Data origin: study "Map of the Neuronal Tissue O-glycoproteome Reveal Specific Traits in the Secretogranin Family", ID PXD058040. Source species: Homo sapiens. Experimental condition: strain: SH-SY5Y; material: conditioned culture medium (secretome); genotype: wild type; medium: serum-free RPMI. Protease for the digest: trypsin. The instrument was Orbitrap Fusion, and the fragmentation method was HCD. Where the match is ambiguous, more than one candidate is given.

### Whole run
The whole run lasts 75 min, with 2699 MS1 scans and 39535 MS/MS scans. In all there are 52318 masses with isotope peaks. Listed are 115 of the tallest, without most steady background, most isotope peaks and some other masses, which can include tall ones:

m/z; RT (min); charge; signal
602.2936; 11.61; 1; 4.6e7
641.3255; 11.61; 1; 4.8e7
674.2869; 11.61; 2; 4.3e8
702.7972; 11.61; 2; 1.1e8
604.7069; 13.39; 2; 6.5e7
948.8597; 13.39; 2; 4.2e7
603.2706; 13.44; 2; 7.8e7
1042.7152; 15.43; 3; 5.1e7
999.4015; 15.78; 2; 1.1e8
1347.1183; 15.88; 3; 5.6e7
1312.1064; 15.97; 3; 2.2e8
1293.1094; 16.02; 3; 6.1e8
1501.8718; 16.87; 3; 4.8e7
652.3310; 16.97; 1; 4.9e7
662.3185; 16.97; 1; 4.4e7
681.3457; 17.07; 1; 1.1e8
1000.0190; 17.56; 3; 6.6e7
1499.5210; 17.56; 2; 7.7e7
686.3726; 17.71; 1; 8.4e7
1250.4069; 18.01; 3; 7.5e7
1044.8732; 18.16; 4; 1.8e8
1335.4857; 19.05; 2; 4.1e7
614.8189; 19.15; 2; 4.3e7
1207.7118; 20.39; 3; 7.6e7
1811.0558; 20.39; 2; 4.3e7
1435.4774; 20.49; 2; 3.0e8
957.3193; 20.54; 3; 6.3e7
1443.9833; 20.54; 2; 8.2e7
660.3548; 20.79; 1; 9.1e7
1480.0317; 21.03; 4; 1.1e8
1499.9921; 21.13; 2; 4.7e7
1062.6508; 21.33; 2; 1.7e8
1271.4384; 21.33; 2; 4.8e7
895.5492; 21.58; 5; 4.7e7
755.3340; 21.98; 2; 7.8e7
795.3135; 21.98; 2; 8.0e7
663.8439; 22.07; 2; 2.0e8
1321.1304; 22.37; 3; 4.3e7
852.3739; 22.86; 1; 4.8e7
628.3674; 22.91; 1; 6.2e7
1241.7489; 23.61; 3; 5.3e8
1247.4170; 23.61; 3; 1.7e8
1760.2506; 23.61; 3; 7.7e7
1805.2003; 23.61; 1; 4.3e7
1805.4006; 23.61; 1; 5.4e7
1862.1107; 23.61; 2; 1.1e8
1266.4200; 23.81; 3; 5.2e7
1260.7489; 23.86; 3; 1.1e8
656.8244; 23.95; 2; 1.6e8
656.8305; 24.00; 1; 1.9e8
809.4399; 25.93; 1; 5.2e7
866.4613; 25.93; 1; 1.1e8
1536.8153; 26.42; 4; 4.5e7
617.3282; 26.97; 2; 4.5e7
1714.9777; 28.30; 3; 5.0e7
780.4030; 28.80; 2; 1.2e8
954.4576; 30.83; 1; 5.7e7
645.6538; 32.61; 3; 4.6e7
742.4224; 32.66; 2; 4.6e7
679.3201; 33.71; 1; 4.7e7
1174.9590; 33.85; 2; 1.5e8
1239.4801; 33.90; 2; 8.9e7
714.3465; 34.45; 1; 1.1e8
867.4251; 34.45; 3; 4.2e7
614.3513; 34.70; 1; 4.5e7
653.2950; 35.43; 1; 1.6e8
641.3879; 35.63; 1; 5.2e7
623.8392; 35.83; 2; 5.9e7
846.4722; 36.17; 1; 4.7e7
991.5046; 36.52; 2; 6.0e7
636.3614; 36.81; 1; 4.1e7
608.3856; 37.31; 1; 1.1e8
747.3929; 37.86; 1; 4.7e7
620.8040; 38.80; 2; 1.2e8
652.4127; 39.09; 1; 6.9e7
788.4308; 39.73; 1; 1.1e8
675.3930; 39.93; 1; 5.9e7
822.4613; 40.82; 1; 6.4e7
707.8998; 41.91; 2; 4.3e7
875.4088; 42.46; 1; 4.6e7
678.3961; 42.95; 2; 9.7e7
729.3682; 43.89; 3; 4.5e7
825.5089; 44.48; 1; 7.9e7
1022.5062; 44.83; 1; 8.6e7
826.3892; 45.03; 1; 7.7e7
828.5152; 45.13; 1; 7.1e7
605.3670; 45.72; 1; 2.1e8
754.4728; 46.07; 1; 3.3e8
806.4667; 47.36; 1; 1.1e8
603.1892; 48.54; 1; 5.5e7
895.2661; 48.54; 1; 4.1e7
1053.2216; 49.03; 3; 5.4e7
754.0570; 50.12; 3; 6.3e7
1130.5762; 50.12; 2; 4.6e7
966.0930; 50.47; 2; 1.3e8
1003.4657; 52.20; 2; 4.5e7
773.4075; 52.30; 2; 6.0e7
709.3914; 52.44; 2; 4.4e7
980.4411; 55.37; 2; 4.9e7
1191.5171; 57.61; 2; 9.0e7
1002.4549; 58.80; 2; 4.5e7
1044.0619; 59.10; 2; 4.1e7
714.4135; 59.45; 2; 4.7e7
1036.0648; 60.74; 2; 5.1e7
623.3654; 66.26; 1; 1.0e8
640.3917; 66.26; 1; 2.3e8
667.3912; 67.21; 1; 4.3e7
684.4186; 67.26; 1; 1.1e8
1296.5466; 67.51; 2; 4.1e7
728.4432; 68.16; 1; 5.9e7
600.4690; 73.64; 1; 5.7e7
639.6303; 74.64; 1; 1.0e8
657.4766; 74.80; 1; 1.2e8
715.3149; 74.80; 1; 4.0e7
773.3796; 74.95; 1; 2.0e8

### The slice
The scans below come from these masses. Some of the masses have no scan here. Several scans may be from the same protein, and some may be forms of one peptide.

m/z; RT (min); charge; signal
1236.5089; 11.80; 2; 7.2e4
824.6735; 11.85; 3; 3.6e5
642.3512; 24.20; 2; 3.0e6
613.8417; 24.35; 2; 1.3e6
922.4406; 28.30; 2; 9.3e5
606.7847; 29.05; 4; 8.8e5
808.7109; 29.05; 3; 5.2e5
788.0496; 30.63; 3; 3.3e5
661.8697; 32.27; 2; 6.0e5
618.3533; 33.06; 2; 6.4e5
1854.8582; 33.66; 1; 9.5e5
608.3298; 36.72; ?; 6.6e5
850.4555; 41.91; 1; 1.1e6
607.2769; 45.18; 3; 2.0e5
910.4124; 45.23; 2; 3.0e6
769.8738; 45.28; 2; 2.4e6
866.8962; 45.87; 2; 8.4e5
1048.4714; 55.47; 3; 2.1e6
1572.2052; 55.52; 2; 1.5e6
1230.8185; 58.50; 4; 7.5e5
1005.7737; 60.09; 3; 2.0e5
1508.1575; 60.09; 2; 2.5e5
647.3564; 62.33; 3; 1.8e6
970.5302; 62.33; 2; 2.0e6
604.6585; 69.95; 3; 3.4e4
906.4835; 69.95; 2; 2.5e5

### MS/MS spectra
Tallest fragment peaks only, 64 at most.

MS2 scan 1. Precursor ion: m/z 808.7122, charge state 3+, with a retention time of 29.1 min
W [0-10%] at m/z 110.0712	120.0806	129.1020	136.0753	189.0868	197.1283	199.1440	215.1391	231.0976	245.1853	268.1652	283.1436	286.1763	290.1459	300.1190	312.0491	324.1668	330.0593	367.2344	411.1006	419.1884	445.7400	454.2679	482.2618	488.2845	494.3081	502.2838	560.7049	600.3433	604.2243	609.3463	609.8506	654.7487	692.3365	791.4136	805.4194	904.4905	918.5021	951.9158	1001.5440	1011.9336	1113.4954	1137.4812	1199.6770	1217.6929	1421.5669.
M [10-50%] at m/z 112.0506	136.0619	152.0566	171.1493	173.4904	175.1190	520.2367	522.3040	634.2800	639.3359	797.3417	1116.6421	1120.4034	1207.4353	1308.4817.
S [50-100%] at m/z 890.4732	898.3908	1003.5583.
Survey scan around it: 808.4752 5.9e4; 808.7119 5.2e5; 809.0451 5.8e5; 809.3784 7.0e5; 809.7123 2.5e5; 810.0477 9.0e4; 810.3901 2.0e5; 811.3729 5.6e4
Top candidate: VVSVHPGDVLITSC(cys)TYNTEDR
Estimated probability: 0.90
Protein: Dopamine beta-hydroxylase (DBH, P09172)
Explained peaks:
* 110.0712 = imm. H
* 136.0753 = imm. Y
* 171.1493 = a2
* 175.1190 = y1
* 189.0868 = int TS
* 197.1283 = int IT-18
* 199.1440 = b2
* 215.1391 = int IT
* 231.0976 = int TE
* 268.1652 = b3-18
* 286.1763 = b3
* 290.1459 = y2
* 324.1668 = int SVH
* 367.2344 = b4-18
* 411.1006 = int TSC(cys)
* 419.1884 = y3
* 445.7400 = b9^2+
* 482.2618 = int PGDVL
* 494.3081 = a5
* 502.2838 = b10^2+
* 520.2367 = y4
* 522.3040 = b5
* 560.7049 = y8^2+
* 600.3433 = b12-18^2+
* 604.2243 = y9^2+
* 609.3463 = b12^2+
* 609.8506 = b12^2+ M+1
* 634.2800 = y5
* 654.7487 = y10^2+
* 797.3417 = y6
* 890.4732 = b9
* 898.3908 = y7
* 951.9158 = y16^2+
* 1003.5583 = b10
* 1011.9336 = y17-17^2+
* 1113.4954 = y19^2+
* 1116.6421 = b11
* 1120.4034 = y8
* 1199.6770 = b12-18
* 1207.4353 = y9
* 1217.6929 = b12
* 1308.4817 = y10
* 1421.5669 = y11

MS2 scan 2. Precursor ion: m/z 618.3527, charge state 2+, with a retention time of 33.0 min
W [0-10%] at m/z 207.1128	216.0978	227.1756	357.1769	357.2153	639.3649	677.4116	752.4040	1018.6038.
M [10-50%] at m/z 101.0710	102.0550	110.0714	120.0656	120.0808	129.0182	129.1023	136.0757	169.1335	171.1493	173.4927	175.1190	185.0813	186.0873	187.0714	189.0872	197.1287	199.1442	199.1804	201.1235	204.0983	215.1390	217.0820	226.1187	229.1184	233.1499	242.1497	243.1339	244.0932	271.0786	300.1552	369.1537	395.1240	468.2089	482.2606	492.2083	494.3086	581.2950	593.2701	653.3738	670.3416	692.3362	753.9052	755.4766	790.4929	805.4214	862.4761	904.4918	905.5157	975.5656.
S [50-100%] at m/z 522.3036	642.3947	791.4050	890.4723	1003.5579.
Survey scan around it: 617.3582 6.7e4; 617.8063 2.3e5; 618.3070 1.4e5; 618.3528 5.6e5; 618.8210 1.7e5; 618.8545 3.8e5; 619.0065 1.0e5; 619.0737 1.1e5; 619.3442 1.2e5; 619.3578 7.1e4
Compared with scan 1, the neutral mass is about 1188.42 Da lighter. The peaks in common include that scan's b2, b5, b9 and b10. Moved by the same mass: that scan's y11 to 233.1499 (y2 here).
Top candidate: VVSVHPGDVLIT
Estimated probability: 0.99
Protein: Dopamine beta-hydroxylase (DBH, P09172)
Explained peaks:
* 102.0550 = y1-18
* 110.0714 = imm. H
* 120.0656 = y1
* 171.1493 = a2
* 199.1442 = b2
* 215.1390 = y2-18
* 233.1499 = y2
* 482.2606 = int PGDVL
* 494.3086 = a5
* 522.3036 = b5
* 791.4050 = b8
* 862.4761 = a9
* 890.4723 = b9
* 975.5656 = a10
* 1003.5579 = b10

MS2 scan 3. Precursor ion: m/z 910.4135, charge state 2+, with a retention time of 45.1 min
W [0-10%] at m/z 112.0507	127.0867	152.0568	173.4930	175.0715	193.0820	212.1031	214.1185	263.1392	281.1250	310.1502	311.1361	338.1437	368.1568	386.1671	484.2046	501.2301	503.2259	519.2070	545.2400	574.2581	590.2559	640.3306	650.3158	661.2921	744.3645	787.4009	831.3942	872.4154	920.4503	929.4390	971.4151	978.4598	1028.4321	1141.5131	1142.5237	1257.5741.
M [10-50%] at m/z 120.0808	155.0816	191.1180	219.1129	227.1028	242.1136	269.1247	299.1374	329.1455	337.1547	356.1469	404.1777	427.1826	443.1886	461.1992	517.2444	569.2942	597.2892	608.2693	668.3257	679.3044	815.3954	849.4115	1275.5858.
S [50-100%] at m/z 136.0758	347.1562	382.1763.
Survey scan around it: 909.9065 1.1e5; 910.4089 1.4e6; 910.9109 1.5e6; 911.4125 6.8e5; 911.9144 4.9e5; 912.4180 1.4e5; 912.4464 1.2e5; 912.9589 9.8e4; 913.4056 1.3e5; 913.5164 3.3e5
Top candidate: AFYYPEEAGLAFGGPGSS
Estimated probability: 0.99
Protein: Dopamine beta-hydroxylase (DBH, P09172)
Explained peaks:
* 120.0808 = imm. F
* 127.0867 = int GP-28
* 136.0758 = imm. Y
* 155.0816 = int GP
* 175.0715 = y2-18
* 191.1180 = a2
* 193.0820 = y2
* 212.1031 = int GGP
* 219.1129 = b2
* 227.1028 = int PE
* 242.1136 = int PGS
* 269.1247 = int GGPG
* 299.1374 = int GPGS
* 329.1455 = y4-18
* 347.1562 = y4
* 356.1469 = int PEE
* 382.1763 = b3
* 386.1671 = y5-18
* 404.1777 = y5
* 427.1826 = int PEEA
* 443.1886 = y6-18
* 461.1992 = y6
* 484.2046 = int PEEAG
* 517.2444 = a4
* 519.2070 = int YPEE
* 545.2400 = b4
* 590.2559 = y7-18
* 597.2892 = int PEEAGL
* 608.2693 = y7
* 661.2921 = y8-18
* 679.3044 = y8
* 831.3942 = y10-18
* 849.4115 = y10
* 920.4503 = y11
* 971.4151 = b8
* 1028.4321 = b9
* 1141.5131 = b10
* 1142.5237 = b10 M+1
* 1257.5741 = y14-18
* 1275.5858 = y14

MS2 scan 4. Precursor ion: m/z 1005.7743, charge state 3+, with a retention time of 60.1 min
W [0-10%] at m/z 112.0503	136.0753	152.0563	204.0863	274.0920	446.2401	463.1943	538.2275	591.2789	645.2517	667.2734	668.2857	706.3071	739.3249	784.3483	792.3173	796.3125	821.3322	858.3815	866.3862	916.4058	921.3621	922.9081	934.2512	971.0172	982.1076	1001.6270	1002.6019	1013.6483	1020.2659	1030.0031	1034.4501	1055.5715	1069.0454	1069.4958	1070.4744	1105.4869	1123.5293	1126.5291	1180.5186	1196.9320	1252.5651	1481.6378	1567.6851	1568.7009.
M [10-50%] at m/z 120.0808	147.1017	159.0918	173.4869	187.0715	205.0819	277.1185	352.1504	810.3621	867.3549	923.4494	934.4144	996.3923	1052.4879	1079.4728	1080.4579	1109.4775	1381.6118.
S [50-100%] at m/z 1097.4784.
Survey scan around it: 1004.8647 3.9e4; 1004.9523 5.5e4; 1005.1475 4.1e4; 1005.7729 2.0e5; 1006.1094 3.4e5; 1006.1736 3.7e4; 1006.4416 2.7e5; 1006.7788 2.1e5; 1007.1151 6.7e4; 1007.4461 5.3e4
Top candidate: SDLFQDDLYPDTAGPEAALEAEEWFEG
Estimated probability: 0.99
Protein: Coronin-1C (CORO1C, Q9ULV4)
Explained peaks:
* 120.0808 = imm. F
* 136.0753 = imm. Y
* 159.0918 = imm. W
* 187.0715 = y2-18
* 205.0819 = y2
* 277.1185 = int FE
* 352.1504 = y3
* 463.1943 = int EWF
* 538.2275 = y4
* 591.2789 = b5
* 667.2734 = y5
* 706.3071 = b6
* 796.3125 = y6
* 821.3322 = b7
* 867.3549 = y7
* 916.4058 = b8-18
* 934.4144 = b8
* 996.3923 = y8
* 1079.4728 = b9-18
* 1080.4579 = b9-17
* 1097.4784 = b9
* 1109.4775 = y9
* 1180.5186 = y10
* 1481.6378 = b13

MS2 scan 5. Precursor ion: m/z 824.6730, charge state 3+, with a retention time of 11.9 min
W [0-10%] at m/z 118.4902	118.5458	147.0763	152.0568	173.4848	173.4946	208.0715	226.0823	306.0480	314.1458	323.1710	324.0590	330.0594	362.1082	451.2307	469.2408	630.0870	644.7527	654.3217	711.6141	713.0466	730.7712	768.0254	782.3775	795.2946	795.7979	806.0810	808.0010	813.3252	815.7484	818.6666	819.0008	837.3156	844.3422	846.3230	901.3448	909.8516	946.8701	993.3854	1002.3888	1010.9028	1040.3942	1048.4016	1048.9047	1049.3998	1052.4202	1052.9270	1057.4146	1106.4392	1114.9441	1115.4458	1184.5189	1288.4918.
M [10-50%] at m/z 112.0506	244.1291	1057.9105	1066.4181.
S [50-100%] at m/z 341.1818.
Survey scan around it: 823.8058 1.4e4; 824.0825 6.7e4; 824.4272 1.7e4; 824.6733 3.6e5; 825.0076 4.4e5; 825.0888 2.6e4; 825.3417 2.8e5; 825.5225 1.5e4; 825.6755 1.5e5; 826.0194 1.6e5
Top candidate: EDGNEEDKENQGDETQGQQPPQ
Estimated probability: 0.90
Protein: Y-box-binding protein 1 (YBX1, P67809)
Explained peaks:
* 147.0763 = y1
* 244.1291 = y2
* 314.1458 = int QGQ
* 323.1710 = y3-18
* 341.1818 = y3
* 451.2307 = y4-18
* 469.2408 = y4
* 644.7527 = b11^2+
* 654.3217 = y6
* 730.7712 = b13^2+
* 782.3775 = y7
* 795.2946 = b14^2+
* 795.7979 = b14^2+ M+1
* 818.6666 = parent-18^3+
* 819.0008 = parent-17^3+
* 909.8516 = b16^2+
* 993.3854 = b18-18^2+
* 1002.3888 = b18^2+
* 1057.4146 = b19-18^2+
* 1057.9105 = b19-17^2+
* 1066.4181 = b19^2+
* 1106.4392 = b20-17^2+
* 1114.9441 = b20^2+
* 1115.4458 = b20^2+ M+1
* 1184.5189 = y11
* 1288.4918 = b11

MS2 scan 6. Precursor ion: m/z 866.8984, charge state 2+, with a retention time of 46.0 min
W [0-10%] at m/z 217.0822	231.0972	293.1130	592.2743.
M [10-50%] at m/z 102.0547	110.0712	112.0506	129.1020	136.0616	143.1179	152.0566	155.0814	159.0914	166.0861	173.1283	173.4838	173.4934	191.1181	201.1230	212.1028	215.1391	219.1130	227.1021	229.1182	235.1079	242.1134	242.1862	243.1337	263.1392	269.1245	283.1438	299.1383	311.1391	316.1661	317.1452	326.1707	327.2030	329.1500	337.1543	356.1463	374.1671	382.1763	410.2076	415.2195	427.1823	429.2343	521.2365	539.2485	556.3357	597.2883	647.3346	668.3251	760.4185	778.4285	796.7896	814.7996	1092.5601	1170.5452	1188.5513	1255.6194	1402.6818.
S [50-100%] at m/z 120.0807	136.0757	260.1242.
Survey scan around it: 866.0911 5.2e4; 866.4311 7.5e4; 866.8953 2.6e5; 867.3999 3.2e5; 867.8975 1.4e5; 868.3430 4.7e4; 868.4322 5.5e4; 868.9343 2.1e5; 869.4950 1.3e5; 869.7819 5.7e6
Relative to scan 3, the neutral mass is about 87.03 Da lighter. Shared peaks include that scan's b2 and b3. Shifted by that mass: scan 3's y4 to 260.1242 (y3 here), y5 to 317.1452 (y4 here), y6 to 374.1671 (y5 here), y7 to 521.2365 (y6 here), y8 to 592.2743 (y7 here).
Top candidate: AFYYPEEAGLAFGGPGS
Estimated probability: 0.99
Protein: Dopamine beta-hydroxylase (DBH, P09172)
Explained peaks:
* 102.0547 = imm. E
* 120.0807 = imm. F
* 136.0757 = imm. Y
* 191.1181 = a2
* 212.1028 = int GGP
* 219.1130 = b2
* 242.1134 = y3-18
* 260.1242 = y3
* 269.1245 = int GGPG
* 299.1383 = y4-18
* 317.1452 = y4
* 356.1463 = int PEE
* 374.1671 = y5
* 382.1763 = b3
* 427.1823 = int PEEA
* 521.2365 = y6
* 592.2743 = y7
* 597.2883 = int PEEAGL
* 1170.5452 = y13-18
* 1188.5513 = y13

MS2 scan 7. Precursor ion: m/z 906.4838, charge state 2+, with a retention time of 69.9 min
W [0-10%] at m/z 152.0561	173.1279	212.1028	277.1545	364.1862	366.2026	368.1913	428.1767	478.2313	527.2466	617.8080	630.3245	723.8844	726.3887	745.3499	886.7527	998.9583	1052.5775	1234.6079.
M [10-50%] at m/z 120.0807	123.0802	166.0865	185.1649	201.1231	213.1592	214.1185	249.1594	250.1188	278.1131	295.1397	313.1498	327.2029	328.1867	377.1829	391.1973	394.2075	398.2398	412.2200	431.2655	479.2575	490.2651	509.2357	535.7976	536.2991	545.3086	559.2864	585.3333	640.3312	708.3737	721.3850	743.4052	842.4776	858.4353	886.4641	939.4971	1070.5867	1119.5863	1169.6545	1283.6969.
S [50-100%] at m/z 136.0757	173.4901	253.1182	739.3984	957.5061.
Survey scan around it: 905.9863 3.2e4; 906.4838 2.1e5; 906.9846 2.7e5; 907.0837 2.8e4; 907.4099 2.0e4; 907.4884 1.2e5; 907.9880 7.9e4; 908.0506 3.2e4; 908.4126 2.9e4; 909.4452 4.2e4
Top candidate: VLDPNTVFALVNYISF
Estimated probability: 0.99
Protein: Alpha-1-antiproteinase (SERPINA1, P34955, Bos taurus), a common contaminant
Explained peaks:
* 120.0807 = imm. F
* 136.0757 = imm. Y
* 166.0865 = y1
* 173.1279 = int TV-28
* 185.1649 = a2
* 201.1231 = int TV
* 212.1028 = int PN
* 213.1592 = b2
* 214.1185 = int VN
* 249.1594 = int YI-28
* 250.1188 = int NY-28
* 253.1182 = y2
* 277.1545 = int YI
* 278.1131 = int NY
* 295.1397 = int PNT-18
* 313.1498 = int PNT
* 327.2029 = int LVN
* 328.1867 = b3
* 364.1862 = int YIS
* 366.2026 = y3
* 377.1829 = int VNY
* 391.1973 = int NYI
* 398.2398 = int ALVN
* 412.2200 = int PNTV
* 428.1767 = int DPNT
* 431.2655 = int VFAL
* 478.2313 = int NYIS
* 490.2651 = int LVNY
* 559.2864 = int PNTVF
* 630.3245 = int PNTVFA
* 640.3312 = b6
* 721.3850 = b7-18
* 739.3984 = b7
* 886.4641 = b8
* 939.4971 = b9-18
* 957.5061 = b9
* 1052.5775 = b10-18
* 1070.5867 = b10
* 1169.6545 = b11
* 1283.6969 = b12

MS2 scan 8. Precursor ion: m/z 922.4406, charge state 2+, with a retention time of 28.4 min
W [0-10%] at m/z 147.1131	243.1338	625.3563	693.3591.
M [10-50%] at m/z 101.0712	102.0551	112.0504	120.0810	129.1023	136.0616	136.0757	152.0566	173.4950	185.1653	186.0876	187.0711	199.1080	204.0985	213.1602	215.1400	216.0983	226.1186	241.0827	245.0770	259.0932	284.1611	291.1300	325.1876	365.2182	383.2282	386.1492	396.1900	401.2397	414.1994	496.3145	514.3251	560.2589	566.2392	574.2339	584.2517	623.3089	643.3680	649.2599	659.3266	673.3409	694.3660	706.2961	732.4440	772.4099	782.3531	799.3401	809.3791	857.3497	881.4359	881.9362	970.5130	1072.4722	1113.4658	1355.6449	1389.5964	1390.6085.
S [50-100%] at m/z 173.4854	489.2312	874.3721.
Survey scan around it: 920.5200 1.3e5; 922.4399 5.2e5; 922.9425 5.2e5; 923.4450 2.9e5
Top candidate: VISTLEEPTPQC(cam)PTSQG
Estimated probability: 0.99
Protein: Dopamine beta-hydroxylase (DBH, P09172)
Explained peaks:
* 101.0712 = imm. Q
* 102.0551 = imm. E
* 185.1653 = a2
* 186.0876 = y2-18
* 187.0711 = y2-17
* 199.1080 = int PT
* 204.0985 = y2
* 213.1602 = b2
* 215.1400 = int TL
* 216.0983 = int SQ
* 226.1186 = int PQ
* 241.0827 = int EE-18
* 243.1338 = int LE
* 259.0932 = int EE
* 291.1300 = y3
* 383.2282 = b4-18
* 386.1492 = int PQC(cam)
* 401.2397 = b4
* 414.1994 = int PTSQ
* 489.2312 = y5
* 496.3145 = b5-18
* 514.3251 = b5
* 584.2517 = int PTPQC(cam)
* 625.3563 = b6-18
* 643.3680 = b6
* 649.2599 = y6
* 772.4099 = b7
* 857.3497 = y8-17
* 874.3721 = y8
* 970.5130 = b9
* 1072.4722 = y10
* 1355.6449 = b12

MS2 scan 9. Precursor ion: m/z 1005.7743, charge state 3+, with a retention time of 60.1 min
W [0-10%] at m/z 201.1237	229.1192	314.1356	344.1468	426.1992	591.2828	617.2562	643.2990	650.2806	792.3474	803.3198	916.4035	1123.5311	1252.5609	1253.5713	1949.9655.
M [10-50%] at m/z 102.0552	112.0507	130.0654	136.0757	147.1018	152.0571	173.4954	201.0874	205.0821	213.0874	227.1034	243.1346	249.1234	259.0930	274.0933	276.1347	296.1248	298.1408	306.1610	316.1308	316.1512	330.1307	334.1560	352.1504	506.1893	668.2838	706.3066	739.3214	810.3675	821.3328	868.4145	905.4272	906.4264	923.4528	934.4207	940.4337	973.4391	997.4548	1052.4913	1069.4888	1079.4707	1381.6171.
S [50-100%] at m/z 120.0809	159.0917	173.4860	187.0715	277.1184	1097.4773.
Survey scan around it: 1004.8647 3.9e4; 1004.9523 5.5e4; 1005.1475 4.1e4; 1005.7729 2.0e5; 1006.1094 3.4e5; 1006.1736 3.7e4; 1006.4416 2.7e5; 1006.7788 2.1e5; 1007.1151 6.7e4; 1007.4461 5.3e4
The same precursor as scan 4 and at about the same time. Shared peaks include scan 4's b5, b6, b7, b8, b9, y2 and y3.
Top candidate: SDLFQDDLYPDTAGPEAALEAEEWFEG
Estimated probability: 0.90
Protein: Coronin-1C (CORO1C, Q9ULV4)
Explained peaks:
* 102.0552 = imm. E
* 120.0809 = imm. F
* 136.0757 = imm. Y
* 159.0917 = imm. W
* 187.0715 = y2-18
* 201.0874 = int EA
* 201.1237 = int DL-28
* 205.0821 = y2
* 213.0874 = int PD
* 227.1034 = int PE
* 229.1192 = int DL
* 243.1346 = int LE
* 249.1234 = int FE-28
* 259.0930 = int EE
* 276.1347 = int FQ
* 277.1184 = int FE
* 296.1248 = int PDT-18
* 298.1408 = b3-18
* 306.1610 = int WF-28
* 314.1356 = int PDT
* 316.1308 = int EW
* 316.1512 = b3
* 330.1307 = int EAE
* 334.1560 = int WF
* 344.1468 = int DDL
* 352.1504 = y3
* 506.1893 = int FQDD
* 591.2828 = b5
* 706.3066 = b6
* 803.3198 = b7-18
* 821.3328 = b7
* 906.4264 = a8
* 916.4035 = b8-18
* 934.4207 = b8
* 1069.4888 = a9
* 1079.4707 = b9-18
* 1097.4773 = b9

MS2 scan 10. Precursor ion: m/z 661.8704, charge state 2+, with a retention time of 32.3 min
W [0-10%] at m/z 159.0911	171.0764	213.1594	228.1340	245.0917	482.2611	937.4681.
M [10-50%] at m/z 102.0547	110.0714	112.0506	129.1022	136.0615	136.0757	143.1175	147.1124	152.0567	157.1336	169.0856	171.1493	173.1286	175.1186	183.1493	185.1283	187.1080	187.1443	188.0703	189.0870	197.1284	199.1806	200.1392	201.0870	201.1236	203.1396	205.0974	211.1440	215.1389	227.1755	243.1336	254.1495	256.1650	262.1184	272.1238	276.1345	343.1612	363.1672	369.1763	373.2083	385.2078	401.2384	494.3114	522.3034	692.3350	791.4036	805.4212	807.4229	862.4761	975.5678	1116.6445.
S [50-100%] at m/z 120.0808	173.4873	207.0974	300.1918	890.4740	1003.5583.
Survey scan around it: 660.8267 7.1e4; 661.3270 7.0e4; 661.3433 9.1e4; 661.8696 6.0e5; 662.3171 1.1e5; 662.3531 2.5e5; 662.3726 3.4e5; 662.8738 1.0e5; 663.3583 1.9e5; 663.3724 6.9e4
Relative to scan 2, the neutral mass is about 87.04 Da heavier. Recurring here: that scan's b5, b8, b9 and b10. Moved by the same mass: that scan's y1 to 207.0974 (y2 here).
Top candidate: VVSVHPGDVLITS
Estimated probability: 0.75
Protein: Dopamine beta-hydroxylase (DBH, P09172), if the peptide is right
Explained peaks:
* 110.0714 = imm. H
* 171.1493 = a2
* 189.0870 = y2-18
* 207.0974 = y2
* 272.1238 = int GDV
* 369.1763 = int PGDV
* 385.2078 = int GDVL
* 482.2611 = int PGDVL
* 494.3114 = a5
* 522.3034 = b5
* 791.4036 = b8
* 862.4761 = a9
* 890.4740 = b9
* 975.5678 = a10
* 1003.5583 = b10
* 1116.6445 = b11

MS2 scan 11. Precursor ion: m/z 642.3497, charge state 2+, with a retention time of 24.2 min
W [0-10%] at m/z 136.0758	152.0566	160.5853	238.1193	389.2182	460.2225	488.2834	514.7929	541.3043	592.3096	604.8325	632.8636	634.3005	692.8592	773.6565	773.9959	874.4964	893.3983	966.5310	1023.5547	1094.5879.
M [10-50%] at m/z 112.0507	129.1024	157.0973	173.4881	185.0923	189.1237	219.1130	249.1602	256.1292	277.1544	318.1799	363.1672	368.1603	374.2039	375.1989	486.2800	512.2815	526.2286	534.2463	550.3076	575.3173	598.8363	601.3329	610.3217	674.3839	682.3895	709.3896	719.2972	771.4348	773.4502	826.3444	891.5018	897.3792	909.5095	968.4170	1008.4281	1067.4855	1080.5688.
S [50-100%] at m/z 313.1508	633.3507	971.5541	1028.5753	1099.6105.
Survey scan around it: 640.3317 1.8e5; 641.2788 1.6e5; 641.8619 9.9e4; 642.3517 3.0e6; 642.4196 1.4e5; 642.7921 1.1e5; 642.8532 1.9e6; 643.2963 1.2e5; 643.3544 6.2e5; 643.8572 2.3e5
Top candidate: SPAGPTVVSIGGGKG
Estimated probability: 0.99
Protein: Dopamine beta-hydroxylase (DBH, P09172)
Explained peaks:
* 157.0973 = a2
* 185.0923 = b2
* 238.1193 = b3-18
* 256.1292 = b3
* 313.1508 = b4
* 318.1799 = y4
* 375.1989 = y5
* 486.2800 = y11^2+
* 488.2834 = y6
* 514.7929 = y12^2+
* 541.3043 = y13-18^2+
* 550.3076 = y13^2+
* 575.3173 = y7
* 592.3096 = b7-18
* 598.8363 = y14^2+
* 604.8325 = b14^2+
* 610.3217 = b7
* 633.3507 = parent-18^2+
* 674.3839 = y8
* 709.3896 = b8
* 773.4502 = y9
* 874.4964 = y10
* 891.5018 = b10-18
* 909.5095 = b10
* 966.5310 = b11
* 971.5541 = y11
* 1023.5547 = b12
* 1028.5753 = y12
* 1080.5688 = b13
* 1099.6105 = y13

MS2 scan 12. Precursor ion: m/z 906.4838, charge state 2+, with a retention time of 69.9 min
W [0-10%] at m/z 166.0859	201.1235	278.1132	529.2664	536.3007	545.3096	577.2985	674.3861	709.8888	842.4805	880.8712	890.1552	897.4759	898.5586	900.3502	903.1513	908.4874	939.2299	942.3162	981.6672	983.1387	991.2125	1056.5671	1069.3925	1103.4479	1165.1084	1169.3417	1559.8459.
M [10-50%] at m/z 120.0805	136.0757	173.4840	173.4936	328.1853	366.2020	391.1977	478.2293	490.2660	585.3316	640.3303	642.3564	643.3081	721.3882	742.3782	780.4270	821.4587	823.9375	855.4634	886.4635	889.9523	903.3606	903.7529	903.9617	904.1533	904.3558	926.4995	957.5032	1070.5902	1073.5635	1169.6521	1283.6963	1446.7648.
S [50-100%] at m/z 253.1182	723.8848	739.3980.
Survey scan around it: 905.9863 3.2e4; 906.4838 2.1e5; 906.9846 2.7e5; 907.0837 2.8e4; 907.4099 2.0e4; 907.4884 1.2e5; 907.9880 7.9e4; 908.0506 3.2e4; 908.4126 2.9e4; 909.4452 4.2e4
The same precursor as scan 7 and at about the same time. The peaks in common include that scan's b8, b9, b10, b11, b12, y1, y2 and y3.
Top candidate: VLDPNTVFALVNYISF
Estimated probability: 0.99
Protein: Alpha-1-antiproteinase (SERPINA1, P34955, Bos taurus), a common contaminant
Explained peaks:
* 120.0805 = imm. F
* 136.0757 = imm. Y
* 166.0859 = y1
* 201.1235 = int TV
* 253.1182 = y2
* 278.1132 = int NY
* 328.1853 = b3
* 366.2020 = y3
* 391.1977 = int NYI
* 478.2293 = int NYIS
* 490.2660 = int LVNY
* 529.2664 = y4
* 640.3303 = b6
* 643.3081 = y5
* 721.3882 = b7-18
* 739.3980 = b7
* 742.3782 = y6
* 855.4634 = y7
* 886.4635 = b8
* 897.4759 = parent-18^2+
* 908.4874 = y8-18
* 926.4995 = y8
* 957.5032 = b9
* 1070.5902 = b10
* 1073.5635 = y9
* 1169.6521 = b11
* 1283.6963 = b12
* 1446.7648 = b13
* 1559.8459 = b14

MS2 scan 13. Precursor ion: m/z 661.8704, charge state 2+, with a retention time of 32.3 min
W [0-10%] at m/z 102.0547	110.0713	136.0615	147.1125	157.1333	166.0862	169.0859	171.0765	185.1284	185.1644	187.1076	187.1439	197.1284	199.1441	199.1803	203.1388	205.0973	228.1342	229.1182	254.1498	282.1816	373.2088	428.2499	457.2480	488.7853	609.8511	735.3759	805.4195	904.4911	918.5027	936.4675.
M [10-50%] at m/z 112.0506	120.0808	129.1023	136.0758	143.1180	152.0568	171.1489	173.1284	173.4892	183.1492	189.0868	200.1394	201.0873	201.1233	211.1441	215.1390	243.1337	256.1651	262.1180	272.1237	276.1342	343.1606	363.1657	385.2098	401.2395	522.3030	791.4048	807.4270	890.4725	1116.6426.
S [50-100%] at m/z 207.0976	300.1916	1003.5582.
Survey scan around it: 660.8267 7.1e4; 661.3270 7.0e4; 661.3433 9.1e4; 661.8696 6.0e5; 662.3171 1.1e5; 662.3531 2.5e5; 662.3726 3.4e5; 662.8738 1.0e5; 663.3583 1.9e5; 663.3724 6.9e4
Against scan 2, the neutral mass is about 87.04 Da heavier. Recurring here: scan 2's b2, b5, b8, b9 and b10. Moved by the same mass: that scan's y1 to 207.0976 (y2 here).
Top candidate: VVSVHPGDVLITS
Estimated probability: 0.99
Protein: Dopamine beta-hydroxylase (DBH, P09172)
Explained peaks:
* 110.0713 = imm. H
* 171.1489 = a2
* 189.0868 = y2-18
* 199.1441 = b2
* 207.0976 = y2
* 272.1237 = int GDV
* 385.2098 = int GDVL
* 522.3030 = b5
* 791.4048 = b8
* 890.4725 = b9
* 1003.5582 = b10
* 1116.6426 = b11

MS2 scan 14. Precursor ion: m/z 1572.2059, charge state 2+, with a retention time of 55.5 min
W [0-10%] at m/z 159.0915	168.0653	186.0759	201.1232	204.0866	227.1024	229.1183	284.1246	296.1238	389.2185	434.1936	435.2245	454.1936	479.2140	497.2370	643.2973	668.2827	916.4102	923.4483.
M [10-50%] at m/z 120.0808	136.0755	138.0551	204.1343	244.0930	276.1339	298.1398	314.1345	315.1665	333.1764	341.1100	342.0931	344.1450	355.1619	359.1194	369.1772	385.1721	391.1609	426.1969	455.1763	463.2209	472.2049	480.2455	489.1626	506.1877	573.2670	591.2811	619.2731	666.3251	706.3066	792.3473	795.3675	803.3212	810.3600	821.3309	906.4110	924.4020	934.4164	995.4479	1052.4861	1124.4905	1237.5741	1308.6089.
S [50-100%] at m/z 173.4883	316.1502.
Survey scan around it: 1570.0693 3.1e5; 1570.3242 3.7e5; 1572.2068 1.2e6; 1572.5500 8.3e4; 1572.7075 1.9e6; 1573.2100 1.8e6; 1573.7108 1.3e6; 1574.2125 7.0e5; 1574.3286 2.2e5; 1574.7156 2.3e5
Compared with scan 4, the neutral mass is about 128.10 Da heavier. The peaks in common include scan 4's b5, b6, b7 and b8. Shifted by that mass: that scan's y2 to 333.1764 (y3 here), y3 to 480.2455 (y4 here), y4 to 666.3251 (y5 here), y5 to 795.3675 (y6 here), y6 to 924.4020 (y7 here).
Top candidate: SDLFQDDLYPDTAGPEAALEAEEWFEGK
Estimated probability: 0.99
Protein: Coronin-1C (CORO1C, Q9ULV4)
Explained peaks:
* 120.0808 = imm. F
* 136.0755 = imm. Y
* 159.0915 = imm. W
* 201.1232 = int DL-28
* 204.1343 = y2
* 227.1024 = int PE
* 229.1183 = int DL
* 244.0930 = int QD
* 276.1339 = int FQ
* 284.1246 = int GPE
* 296.1238 = int PDT-18
* 298.1398 = b3-18
* 314.1345 = int PDT
* 315.1665 = y3-18
* 316.1502 = b3
* 333.1764 = y3
* 344.1450 = int DDL
* 355.1619 = int AGPE
* 359.1194 = int QDD
* 369.1772 = int PEAA
* 385.1721 = int PDTA
* 389.2185 = int LFQ
* 391.1609 = int FQD
* 435.2245 = a4
* 463.2209 = b4
* 472.2049 = int QDDL
* 480.2455 = y4
* 506.1877 = int FQDD
* 573.2670 = b5-18
* 591.2811 = b5
* 666.3251 = y5
* 706.3066 = b6
* 795.3675 = y6
* 803.3212 = b7-18
* 821.3309 = b7
* 916.4102 = b8-18
* 924.4020 = y7
* 934.4164 = b8
* 995.4479 = y8
* 1124.4905 = y9
* 1237.5741 = y10
* 1308.6089 = y11

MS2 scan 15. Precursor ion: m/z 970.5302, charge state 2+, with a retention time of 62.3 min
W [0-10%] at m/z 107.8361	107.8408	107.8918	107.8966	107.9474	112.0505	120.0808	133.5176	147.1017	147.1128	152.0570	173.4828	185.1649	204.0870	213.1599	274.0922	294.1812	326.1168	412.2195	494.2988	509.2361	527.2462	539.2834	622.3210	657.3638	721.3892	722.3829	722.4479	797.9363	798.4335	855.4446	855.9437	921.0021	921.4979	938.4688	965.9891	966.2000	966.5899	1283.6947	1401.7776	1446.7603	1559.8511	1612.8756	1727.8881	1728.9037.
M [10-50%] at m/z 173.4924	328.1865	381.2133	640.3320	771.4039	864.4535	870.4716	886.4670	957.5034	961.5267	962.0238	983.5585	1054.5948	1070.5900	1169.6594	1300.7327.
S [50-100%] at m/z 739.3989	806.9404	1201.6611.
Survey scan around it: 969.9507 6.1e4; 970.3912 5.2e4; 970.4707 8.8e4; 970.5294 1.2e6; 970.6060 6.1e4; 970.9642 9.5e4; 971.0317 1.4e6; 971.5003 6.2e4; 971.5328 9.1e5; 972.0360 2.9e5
Compared with scan 7, the neutral mass is about 128.09 Da heavier. Recurring here: that scan's b3, b6, b7, b8, b9, b10, b11 and b12. Shifted by that mass: scan 7's y1 to 294.1812 (y2 here), y2 to 381.2133 (y3 here), y3 to 494.2988 (y4 here).
Top candidate: VLDPNTVFALVNYISFK
Estimated probability: 0.99
Protein: Alpha-1-antiproteinase (SERPINA1, P34955, Bos taurus), a common contaminant
Explained peaks:
* 120.0808 = imm. F
* 147.1128 = y1
* 185.1649 = a2
* 213.1599 = b2
* 294.1812 = y2
* 328.1865 = b3
* 381.2133 = y3
* 412.2195 = int PNTV
* 494.2988 = y4
* 539.2834 = b5
* 622.3210 = b6-18
* 640.3320 = b6
* 657.3638 = y5
* 721.3892 = b7-18
* 739.3989 = b7
* 771.4039 = y6
* 797.9363 = y14-18^2+
* 798.4335 = y14-17^2+
* 806.9404 = y14^2+
* 855.4446 = y15-18^2+
* 855.9437 = y15-17^2+
* 864.4535 = y15^2+
* 870.4716 = y7
* 886.4670 = b8
* 921.0021 = y16^2+
* 921.4979 = y16^2+ M+1
* 957.5034 = b9
* 961.5267 = parent-18^2+
* 962.0238 = parent-17^2+
* 983.5585 = y8
* 1054.5948 = y9
* 1070.5900 = b10
* 1169.6594 = b11
* 1201.6611 = y10
* 1283.6947 = b12
* 1300.7327 = y11
* 1401.7776 = y12
* 1446.7603 = b13
* 1559.8511 = b14
* 1612.8756 = y14
* 1727.8881 = y15
* 1728.9037 = y15 M+1

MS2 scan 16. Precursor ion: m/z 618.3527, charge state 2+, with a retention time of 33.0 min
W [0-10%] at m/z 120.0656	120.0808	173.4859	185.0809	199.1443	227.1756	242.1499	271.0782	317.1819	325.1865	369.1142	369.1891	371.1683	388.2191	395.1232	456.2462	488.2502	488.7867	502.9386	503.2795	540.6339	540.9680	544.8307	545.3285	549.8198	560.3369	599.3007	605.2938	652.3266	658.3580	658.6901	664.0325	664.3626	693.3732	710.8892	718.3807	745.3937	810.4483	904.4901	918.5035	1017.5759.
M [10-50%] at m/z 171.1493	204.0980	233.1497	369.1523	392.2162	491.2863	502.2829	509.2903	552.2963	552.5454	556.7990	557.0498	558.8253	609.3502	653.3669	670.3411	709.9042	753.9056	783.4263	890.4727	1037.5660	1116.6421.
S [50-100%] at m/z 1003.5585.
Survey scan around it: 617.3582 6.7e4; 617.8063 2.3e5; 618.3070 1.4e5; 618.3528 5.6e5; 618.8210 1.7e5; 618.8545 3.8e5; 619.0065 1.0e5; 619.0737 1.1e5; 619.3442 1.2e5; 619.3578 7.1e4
The same precursor as scan 2 and at about the same time. Shared peaks include that scan's b2, b9, b10, y1 and y2.
Top candidate: VVSVHPGDVLIT
Estimated probability: 0.55
Protein: Dopamine beta-hydroxylase (DBH, P09172), if the peptide is right
Explained peaks:
* 120.0656 = y1
* 171.1493 = a2
* 199.1443 = b2
* 233.1497 = y2
* 502.2829 = b10^2+
* 549.8198 = b11-18^2+
* 558.8253 = b11^2+
* 609.3502 = parent-18^2+
* 890.4727 = b9
* 1003.5585 = b10
* 1037.5660 = y10
* 1116.6421 = b11

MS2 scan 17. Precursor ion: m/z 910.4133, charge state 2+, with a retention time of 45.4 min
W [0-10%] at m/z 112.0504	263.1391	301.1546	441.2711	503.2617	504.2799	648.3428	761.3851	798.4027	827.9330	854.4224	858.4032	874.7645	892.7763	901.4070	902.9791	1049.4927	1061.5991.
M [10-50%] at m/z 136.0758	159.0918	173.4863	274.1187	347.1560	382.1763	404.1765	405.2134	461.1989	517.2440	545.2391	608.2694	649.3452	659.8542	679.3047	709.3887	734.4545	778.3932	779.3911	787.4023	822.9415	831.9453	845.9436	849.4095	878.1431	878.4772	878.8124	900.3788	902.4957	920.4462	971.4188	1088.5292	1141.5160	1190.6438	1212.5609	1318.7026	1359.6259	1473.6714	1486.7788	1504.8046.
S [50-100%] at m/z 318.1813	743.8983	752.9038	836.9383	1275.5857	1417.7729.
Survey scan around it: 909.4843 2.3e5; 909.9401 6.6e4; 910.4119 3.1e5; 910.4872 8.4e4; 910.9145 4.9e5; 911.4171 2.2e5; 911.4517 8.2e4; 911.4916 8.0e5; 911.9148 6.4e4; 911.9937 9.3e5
Same precursor as scan 3 and at about the same time. Recurring here: that scan's y4, y5, y6, y7, y8, y10, y11 and y14.
Top candidate: AFYYPEEAGLAFGGPGSS
Estimated probability: 0.99
Protein: Dopamine beta-hydroxylase (DBH, P09172)
Explained peaks:
* 136.0758 = imm. Y
* 347.1560 = y4
* 382.1763 = b3
* 404.1765 = y5
* 461.1989 = y6
* 517.2440 = a4
* 545.2391 = b4
* 608.2694 = y7
* 679.3047 = y8
* 849.4095 = y10
* 900.3788 = b7
* 901.4070 = parent-18^2+
* 920.4462 = y11
* 971.4188 = b8
* 1049.4927 = y12
* 1141.5160 = b10
* 1212.5609 = b11
* 1275.5857 = y14
* 1359.6259 = b12
* 1473.6714 = b14

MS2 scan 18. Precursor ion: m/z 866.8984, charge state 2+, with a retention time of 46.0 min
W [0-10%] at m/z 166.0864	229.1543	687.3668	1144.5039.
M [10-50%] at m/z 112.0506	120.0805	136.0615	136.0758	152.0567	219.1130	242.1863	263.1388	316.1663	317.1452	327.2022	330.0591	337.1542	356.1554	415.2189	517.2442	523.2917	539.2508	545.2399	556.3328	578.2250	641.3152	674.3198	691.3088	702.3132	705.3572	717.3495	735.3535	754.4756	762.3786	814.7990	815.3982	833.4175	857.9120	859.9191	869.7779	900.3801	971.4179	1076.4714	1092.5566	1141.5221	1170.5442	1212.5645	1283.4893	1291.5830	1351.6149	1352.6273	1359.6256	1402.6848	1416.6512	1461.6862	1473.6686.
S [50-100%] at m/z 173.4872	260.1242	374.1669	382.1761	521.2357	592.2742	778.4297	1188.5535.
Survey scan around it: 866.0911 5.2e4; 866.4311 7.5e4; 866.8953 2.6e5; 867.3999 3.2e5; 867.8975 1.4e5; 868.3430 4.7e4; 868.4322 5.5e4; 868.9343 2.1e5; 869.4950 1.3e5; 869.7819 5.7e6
The same precursor as scan 6 and at about the same time. Recurring here: that scan's b2, b3, y3, y4, y5, y6, y7 and y13.
Top candidate: AFYYPEEAGLAFGGPGS
Estimated probability: 0.99
Protein: Dopamine beta-hydroxylase (DBH, P09172)
Explained peaks:
* 120.0805 = imm. F
* 136.0758 = imm. Y
* 219.1130 = b2
* 260.1242 = y3
* 317.1452 = y4
* 356.1554 = y5-18
* 374.1669 = y5
* 382.1761 = b3
* 517.2442 = a4
* 521.2357 = y6
* 545.2399 = b4
* 592.2742 = y7
* 705.3572 = y8
* 762.3786 = y9
* 815.3982 = y10-18
* 833.4175 = y10
* 900.3801 = b7
* 971.4179 = b8
* 1141.5221 = b10
* 1170.5442 = y13-18
* 1188.5535 = y13
* 1212.5645 = b11
* 1351.6149 = y14
* 1352.6273 = y14 M+1
* 1359.6256 = b12
* 1416.6512 = b13
* 1473.6686 = b14

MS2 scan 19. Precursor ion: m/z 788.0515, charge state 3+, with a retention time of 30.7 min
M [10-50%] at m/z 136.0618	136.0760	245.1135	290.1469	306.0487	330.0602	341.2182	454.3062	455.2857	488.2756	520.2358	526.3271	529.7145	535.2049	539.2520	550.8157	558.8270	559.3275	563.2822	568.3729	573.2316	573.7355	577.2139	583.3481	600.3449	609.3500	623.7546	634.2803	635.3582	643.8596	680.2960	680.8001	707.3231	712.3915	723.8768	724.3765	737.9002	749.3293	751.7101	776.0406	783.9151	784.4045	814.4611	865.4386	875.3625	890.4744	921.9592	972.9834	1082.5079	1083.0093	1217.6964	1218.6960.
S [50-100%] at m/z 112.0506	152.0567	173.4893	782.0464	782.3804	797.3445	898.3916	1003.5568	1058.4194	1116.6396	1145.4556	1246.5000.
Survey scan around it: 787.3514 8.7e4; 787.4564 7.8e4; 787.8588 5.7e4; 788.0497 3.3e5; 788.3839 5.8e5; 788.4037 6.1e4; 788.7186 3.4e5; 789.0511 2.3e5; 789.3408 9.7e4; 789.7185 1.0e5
Against scan 1, the neutral mass is about 61.98 Da lighter. Recurring here: that scan's b11, b12, b12^2+, y2, y4, y5, y6 and y7. Moved by the same mass, divided by the ion's charge: that scan's y8 to 1058.4194, y8^2+ to 529.7145, y9 to 1145.4556, y9^2+ to 573.2316, y10 to 1246.5000.
Top candidate: VVSVHPGDVLITSC(cam)TYNTEDR
Estimated probability: 0.99
Protein: Dopamine beta-hydroxylase (DBH, P09172)
Explained peaks:
* 136.0760 = imm. Y
* 290.1469 = y2
* 520.2358 = y4
* 529.7145 = y8^2+
* 558.8270 = b11^2+
* 559.3275 = b11^2+ M+1
* 573.2316 = y9^2+
* 573.7355 = y9^2+ M+1
* 600.3449 = b12-18^2+
* 609.3500 = b12^2+
* 623.7546 = y10^2+
* 634.2803 = y5
* 643.8596 = b13-18^2+
* 680.2960 = y11^2+
* 680.8001 = y11^2+ M+1
* 723.8768 = b14-18^2+
* 724.3765 = b14-18^2+ M+1
* 782.0464 = parent-18^3+
* 782.3804 = parent-17^3+
* 797.3445 = y6
* 890.4744 = b9
* 898.3916 = y7
* 921.9592 = b17^2+
* 1003.5568 = b10
* 1058.4194 = y8
* 1082.5079 = y19^2+
* 1083.0093 = y19^2+ M+1
* 1116.6396 = b11
* 1145.4556 = y9
* 1217.6964 = b12
* 1218.6960 = b12 M+1
* 1246.5000 = y10

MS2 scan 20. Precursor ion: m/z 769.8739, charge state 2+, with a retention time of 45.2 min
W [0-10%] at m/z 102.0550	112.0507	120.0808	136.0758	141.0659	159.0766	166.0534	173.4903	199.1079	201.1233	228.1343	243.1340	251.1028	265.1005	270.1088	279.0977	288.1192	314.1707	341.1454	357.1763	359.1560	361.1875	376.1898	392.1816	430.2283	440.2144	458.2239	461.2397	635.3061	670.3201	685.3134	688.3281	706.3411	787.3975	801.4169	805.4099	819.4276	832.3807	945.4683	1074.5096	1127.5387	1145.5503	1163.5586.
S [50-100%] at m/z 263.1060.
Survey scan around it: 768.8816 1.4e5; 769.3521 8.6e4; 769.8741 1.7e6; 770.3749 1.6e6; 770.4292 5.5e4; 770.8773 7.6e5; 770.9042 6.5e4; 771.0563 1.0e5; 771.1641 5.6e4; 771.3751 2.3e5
Top candidate: GTEAVGSTFLEAIPM(ox)
Estimated probability: 0.99
Protein: Alpha-1-antiproteinase (SERPINA1, P34955, Bos taurus), a common contaminant
Explained peaks:
* 102.0550 = imm. E
* 120.0808 = imm. F
* 141.0659 = b2-18
* 159.0766 = b2
* 166.0534 = y1
* 199.1079 = y2-64
* 228.1343 = int AVG
* 243.1340 = int LE
* 263.1060 = y2
* 270.1088 = b3-18
* 288.1192 = b3
* 314.1707 = int LEA
* 341.1454 = b4-18
* 357.1763 = int EAVG
* 359.1560 = b4
* 376.1898 = y3
* 430.2283 = a5
* 440.2144 = b5-18
* 458.2239 = b5
* 461.2397 = int FLEA
* 685.3134 = b8-18
* 832.3807 = b9-18
* 945.4683 = b10-18
* 1074.5096 = b11-18
* 1145.5503 = b12-18
* 1163.5586 = b12

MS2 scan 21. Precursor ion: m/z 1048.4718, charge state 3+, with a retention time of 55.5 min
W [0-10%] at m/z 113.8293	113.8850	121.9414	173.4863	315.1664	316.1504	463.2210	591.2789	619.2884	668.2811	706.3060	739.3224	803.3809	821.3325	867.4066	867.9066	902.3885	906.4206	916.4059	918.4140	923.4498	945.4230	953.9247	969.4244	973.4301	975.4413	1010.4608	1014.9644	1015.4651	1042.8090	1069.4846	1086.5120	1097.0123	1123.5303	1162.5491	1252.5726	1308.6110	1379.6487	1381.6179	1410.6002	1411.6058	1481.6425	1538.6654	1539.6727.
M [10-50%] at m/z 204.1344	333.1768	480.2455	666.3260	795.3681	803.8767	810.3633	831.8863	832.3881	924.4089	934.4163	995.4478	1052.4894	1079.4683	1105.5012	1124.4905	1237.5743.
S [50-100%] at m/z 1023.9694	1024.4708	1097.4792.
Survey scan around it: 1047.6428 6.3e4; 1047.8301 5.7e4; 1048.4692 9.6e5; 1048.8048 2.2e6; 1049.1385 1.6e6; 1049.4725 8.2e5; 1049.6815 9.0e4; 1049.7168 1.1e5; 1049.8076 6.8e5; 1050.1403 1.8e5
Same neutral mass as scan 14, at another charge and at about the same time. Recurring here: scan 14's y4, y5, y6, y7, y8, y9, y10 and y11.
Top candidate: SDLFQDDLYPDTAGPEAALEAEEWFEGK
Estimated probability: 0.99
Protein: Coronin-1C (CORO1C, Q9ULV4)
Explained peaks:
* 204.1344 = y2
* 315.1664 = y3-18
* 316.1504 = b3
* 333.1768 = y3
* 463.2210 = b4
* 480.2455 = y4
* 591.2789 = b5
* 619.2884 = y10^2+
* 666.3260 = y5
* 706.3060 = b6
* 795.3681 = y6
* 803.3809 = y14^2+
* 803.8767 = y14^2+ M+1
* 821.3325 = b7
* 831.8863 = y15^2+
* 832.3881 = y15^2+ M+1
* 867.4066 = y16^2+
* 867.9066 = y16^2+ M+1
* 906.4206 = a8
* 916.4059 = b8-18
* 924.4089 = y7
* 934.4163 = b8
* 975.4413 = y18^2+
* 995.4478 = y8
* 1014.9644 = y19-18^2+
* 1015.4651 = y19-17^2+
* 1023.9694 = y19^2+
* 1024.4708 = y19^2+ M+1
* 1069.4846 = a9
* 1079.4683 = b9-18
* 1097.4792 = b9
* 1105.5012 = y20^2+
* 1124.4905 = y9
* 1237.5743 = y10
* 1308.6110 = y11
* 1379.6487 = y12
* 1410.6002 = b12
* 1411.6058 = b12 M+1
* 1481.6425 = b13
* 1538.6654 = b14
* 1539.6727 = b14 M+1

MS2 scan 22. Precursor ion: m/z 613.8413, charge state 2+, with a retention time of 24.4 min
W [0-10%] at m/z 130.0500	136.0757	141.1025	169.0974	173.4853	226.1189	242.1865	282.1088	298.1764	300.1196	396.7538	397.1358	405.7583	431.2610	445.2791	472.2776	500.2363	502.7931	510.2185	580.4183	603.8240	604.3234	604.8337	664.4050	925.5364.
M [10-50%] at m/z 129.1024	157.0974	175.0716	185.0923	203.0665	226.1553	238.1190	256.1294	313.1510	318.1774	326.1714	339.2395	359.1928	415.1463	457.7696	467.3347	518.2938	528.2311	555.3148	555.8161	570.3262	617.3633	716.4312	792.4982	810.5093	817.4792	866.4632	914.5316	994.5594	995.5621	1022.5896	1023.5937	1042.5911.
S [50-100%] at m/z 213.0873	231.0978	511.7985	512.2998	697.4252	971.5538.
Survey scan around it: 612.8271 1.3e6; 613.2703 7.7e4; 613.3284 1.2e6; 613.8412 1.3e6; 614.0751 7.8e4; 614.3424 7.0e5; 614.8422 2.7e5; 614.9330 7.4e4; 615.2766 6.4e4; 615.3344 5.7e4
Compared with scan 11, this peptide measures about 57.02 Da lighter. The peaks in common include scan 11's b2, b3 and b4. Shifted by that mass: scan 11's y5 to 318.1774 (y4 here), y6 to 431.2610 (y5 here), y7 to 518.2938 (y6 here), y8 to 617.3633 (y7 here), y9 to 716.4312 (y8 here).
Top candidate: SPAGPTVVSIGGGK
Estimated probability: 0.99
Protein: Dopamine beta-hydroxylase (DBH, P09172)
Explained peaks:
* 129.1024 = y1-18
* 157.0974 = a2
* 185.0923 = b2
* 226.1189 = int PAG
* 238.1190 = b3-18
* 256.1294 = b3
* 298.1764 = int PTV
* 313.1510 = b4
* 318.1774 = y4
* 431.2610 = y5
* 457.7696 = y10^2+
* 518.2938 = y6
* 570.3262 = y13^2+
* 604.8337 = parent-18^2+
* 617.3633 = y7
* 716.4312 = y8
* 817.4792 = y9
* 914.5316 = y10
* 971.5538 = y11
* 1042.5911 = y12

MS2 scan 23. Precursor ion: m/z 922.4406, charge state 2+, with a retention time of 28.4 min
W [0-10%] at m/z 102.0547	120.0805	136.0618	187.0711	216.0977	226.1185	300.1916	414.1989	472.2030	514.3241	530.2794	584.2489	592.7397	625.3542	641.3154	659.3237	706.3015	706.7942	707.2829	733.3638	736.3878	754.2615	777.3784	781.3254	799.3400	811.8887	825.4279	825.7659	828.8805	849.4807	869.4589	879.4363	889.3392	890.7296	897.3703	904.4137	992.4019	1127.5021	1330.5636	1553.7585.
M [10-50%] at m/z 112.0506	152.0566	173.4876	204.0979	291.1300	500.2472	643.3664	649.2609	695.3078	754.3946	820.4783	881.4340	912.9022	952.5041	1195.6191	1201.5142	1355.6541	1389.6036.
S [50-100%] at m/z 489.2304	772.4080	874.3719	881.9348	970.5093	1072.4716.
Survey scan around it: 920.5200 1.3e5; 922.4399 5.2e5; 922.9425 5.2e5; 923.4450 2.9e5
The same precursor as scan 8 and at about the same time. Recurring here: that scan's b9, b12, y2, y3, y5, y6, y8 and y10.
Top candidate: VISTLEEPTPQC(cam)PTSQG
Estimated probability: 0.99
Protein: Dopamine beta-hydroxylase (DBH, P09172)
Explained peaks:
* 102.0547 = imm. E
* 187.0711 = y2-17
* 204.0979 = y2
* 216.0977 = int SQ
* 226.1185 = int PQ
* 291.1300 = y3
* 300.1916 = b3
* 414.1989 = int PTSQ
* 472.2030 = y5-17
* 489.2304 = y5
* 514.3241 = b5
* 584.2489 = int PTPQC(cam)
* 625.3542 = b6-18
* 643.3664 = b6
* 649.2609 = y6
* 754.3946 = b7-18
* 772.4080 = b7
* 869.4589 = b8
* 874.3719 = y8
* 952.5041 = b9-18
* 970.5093 = b9
* 1072.4716 = y10
* 1195.6191 = b11
* 1201.5142 = y11
* 1330.5636 = y12
* 1355.6541 = b12
* 1553.7585 = b14

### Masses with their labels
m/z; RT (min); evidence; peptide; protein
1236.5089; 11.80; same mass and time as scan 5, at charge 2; EDGNEEDKENQGDETQGQQPPQ; YBX1
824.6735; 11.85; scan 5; EDGNEEDKENQGDETQGQQPPQ; YBX1
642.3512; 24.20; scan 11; SPAGPTVVSIGGGKG; DBH
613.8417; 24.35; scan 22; SPAGPTVVSIGGGK; DBH
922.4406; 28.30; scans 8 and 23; VISTLEEPTPQC(cam)PTSQG; DBH
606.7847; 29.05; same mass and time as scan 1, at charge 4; VVSVHPGDVLITSC(cys)TYNTEDR; DBH
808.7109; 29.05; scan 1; VVSVHPGDVLITSC(cys)TYNTEDR; DBH
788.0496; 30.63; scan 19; VVSVHPGDVLITSC(cam)TYNTEDR; DBH
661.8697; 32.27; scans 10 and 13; VVSVHPGDVLITS; DBH
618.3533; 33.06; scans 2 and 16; VVSVHPGDVLIT; DBH
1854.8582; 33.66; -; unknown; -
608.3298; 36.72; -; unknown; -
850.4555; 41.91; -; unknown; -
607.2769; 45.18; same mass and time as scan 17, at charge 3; AFYYPEEAGLAFGGPGSS; DBH
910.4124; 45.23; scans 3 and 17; AFYYPEEAGLAFGGPGSS; DBH
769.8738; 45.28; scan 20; GTEAVGSTFLEAIPM(ox); SERPINA1 of Bos taurus, a contaminant
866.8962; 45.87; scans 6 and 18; AFYYPEEAGLAFGGPGS; DBH
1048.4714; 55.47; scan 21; SDLFQDDLYPDTAGPEAALEAEEWFEGK; CORO1C
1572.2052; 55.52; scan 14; SDLFQDDLYPDTAGPEAALEAEEWFEGK; CORO1C
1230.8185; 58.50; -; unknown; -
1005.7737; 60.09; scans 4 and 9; SDLFQDDLYPDTAGPEAALEAEEWFEG; CORO1C
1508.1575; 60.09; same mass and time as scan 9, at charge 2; SDLFQDDLYPDTAGPEAALEAEEWFEG; CORO1C
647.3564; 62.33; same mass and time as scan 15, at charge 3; VLDPNTVFALVNYISFK; SERPINA1 of Bos taurus, a contaminant
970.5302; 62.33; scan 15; VLDPNTVFALVNYISFK; SERPINA1 of Bos taurus, a contaminant
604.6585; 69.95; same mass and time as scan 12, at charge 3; VLDPNTVFALVNYISF; SERPINA1 of Bos taurus, a contaminant
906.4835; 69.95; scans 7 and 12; VLDPNTVFALVNYISF; SERPINA1 of Bos taurus, a contaminant

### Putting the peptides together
- Scans 1, 2, 3, 6, 8, 11, 13, 17, 18, 19, 22 and 23: 8 peptides of Dopamine beta-hydroxylase (DBH, P09172). These scans cover residues 308-325, 453-473, 585-601 and 603-617 of its 617 residues. Scans 10 and 16 may belong here too.
- Scans 4, 9, 14 and 21: 2 peptides of Coronin-1C (CORO1C, Q9ULV4). These scans cover residues 354-381 of its 474 residues.
- Scans 7, 12, 15 and 20: 3 peptides of Alpha-1-antiproteinase (SERPINA1, P34955, Bos taurus), a common contaminant. These scans cover residues 197-213 and 366-380 of its 416 residues.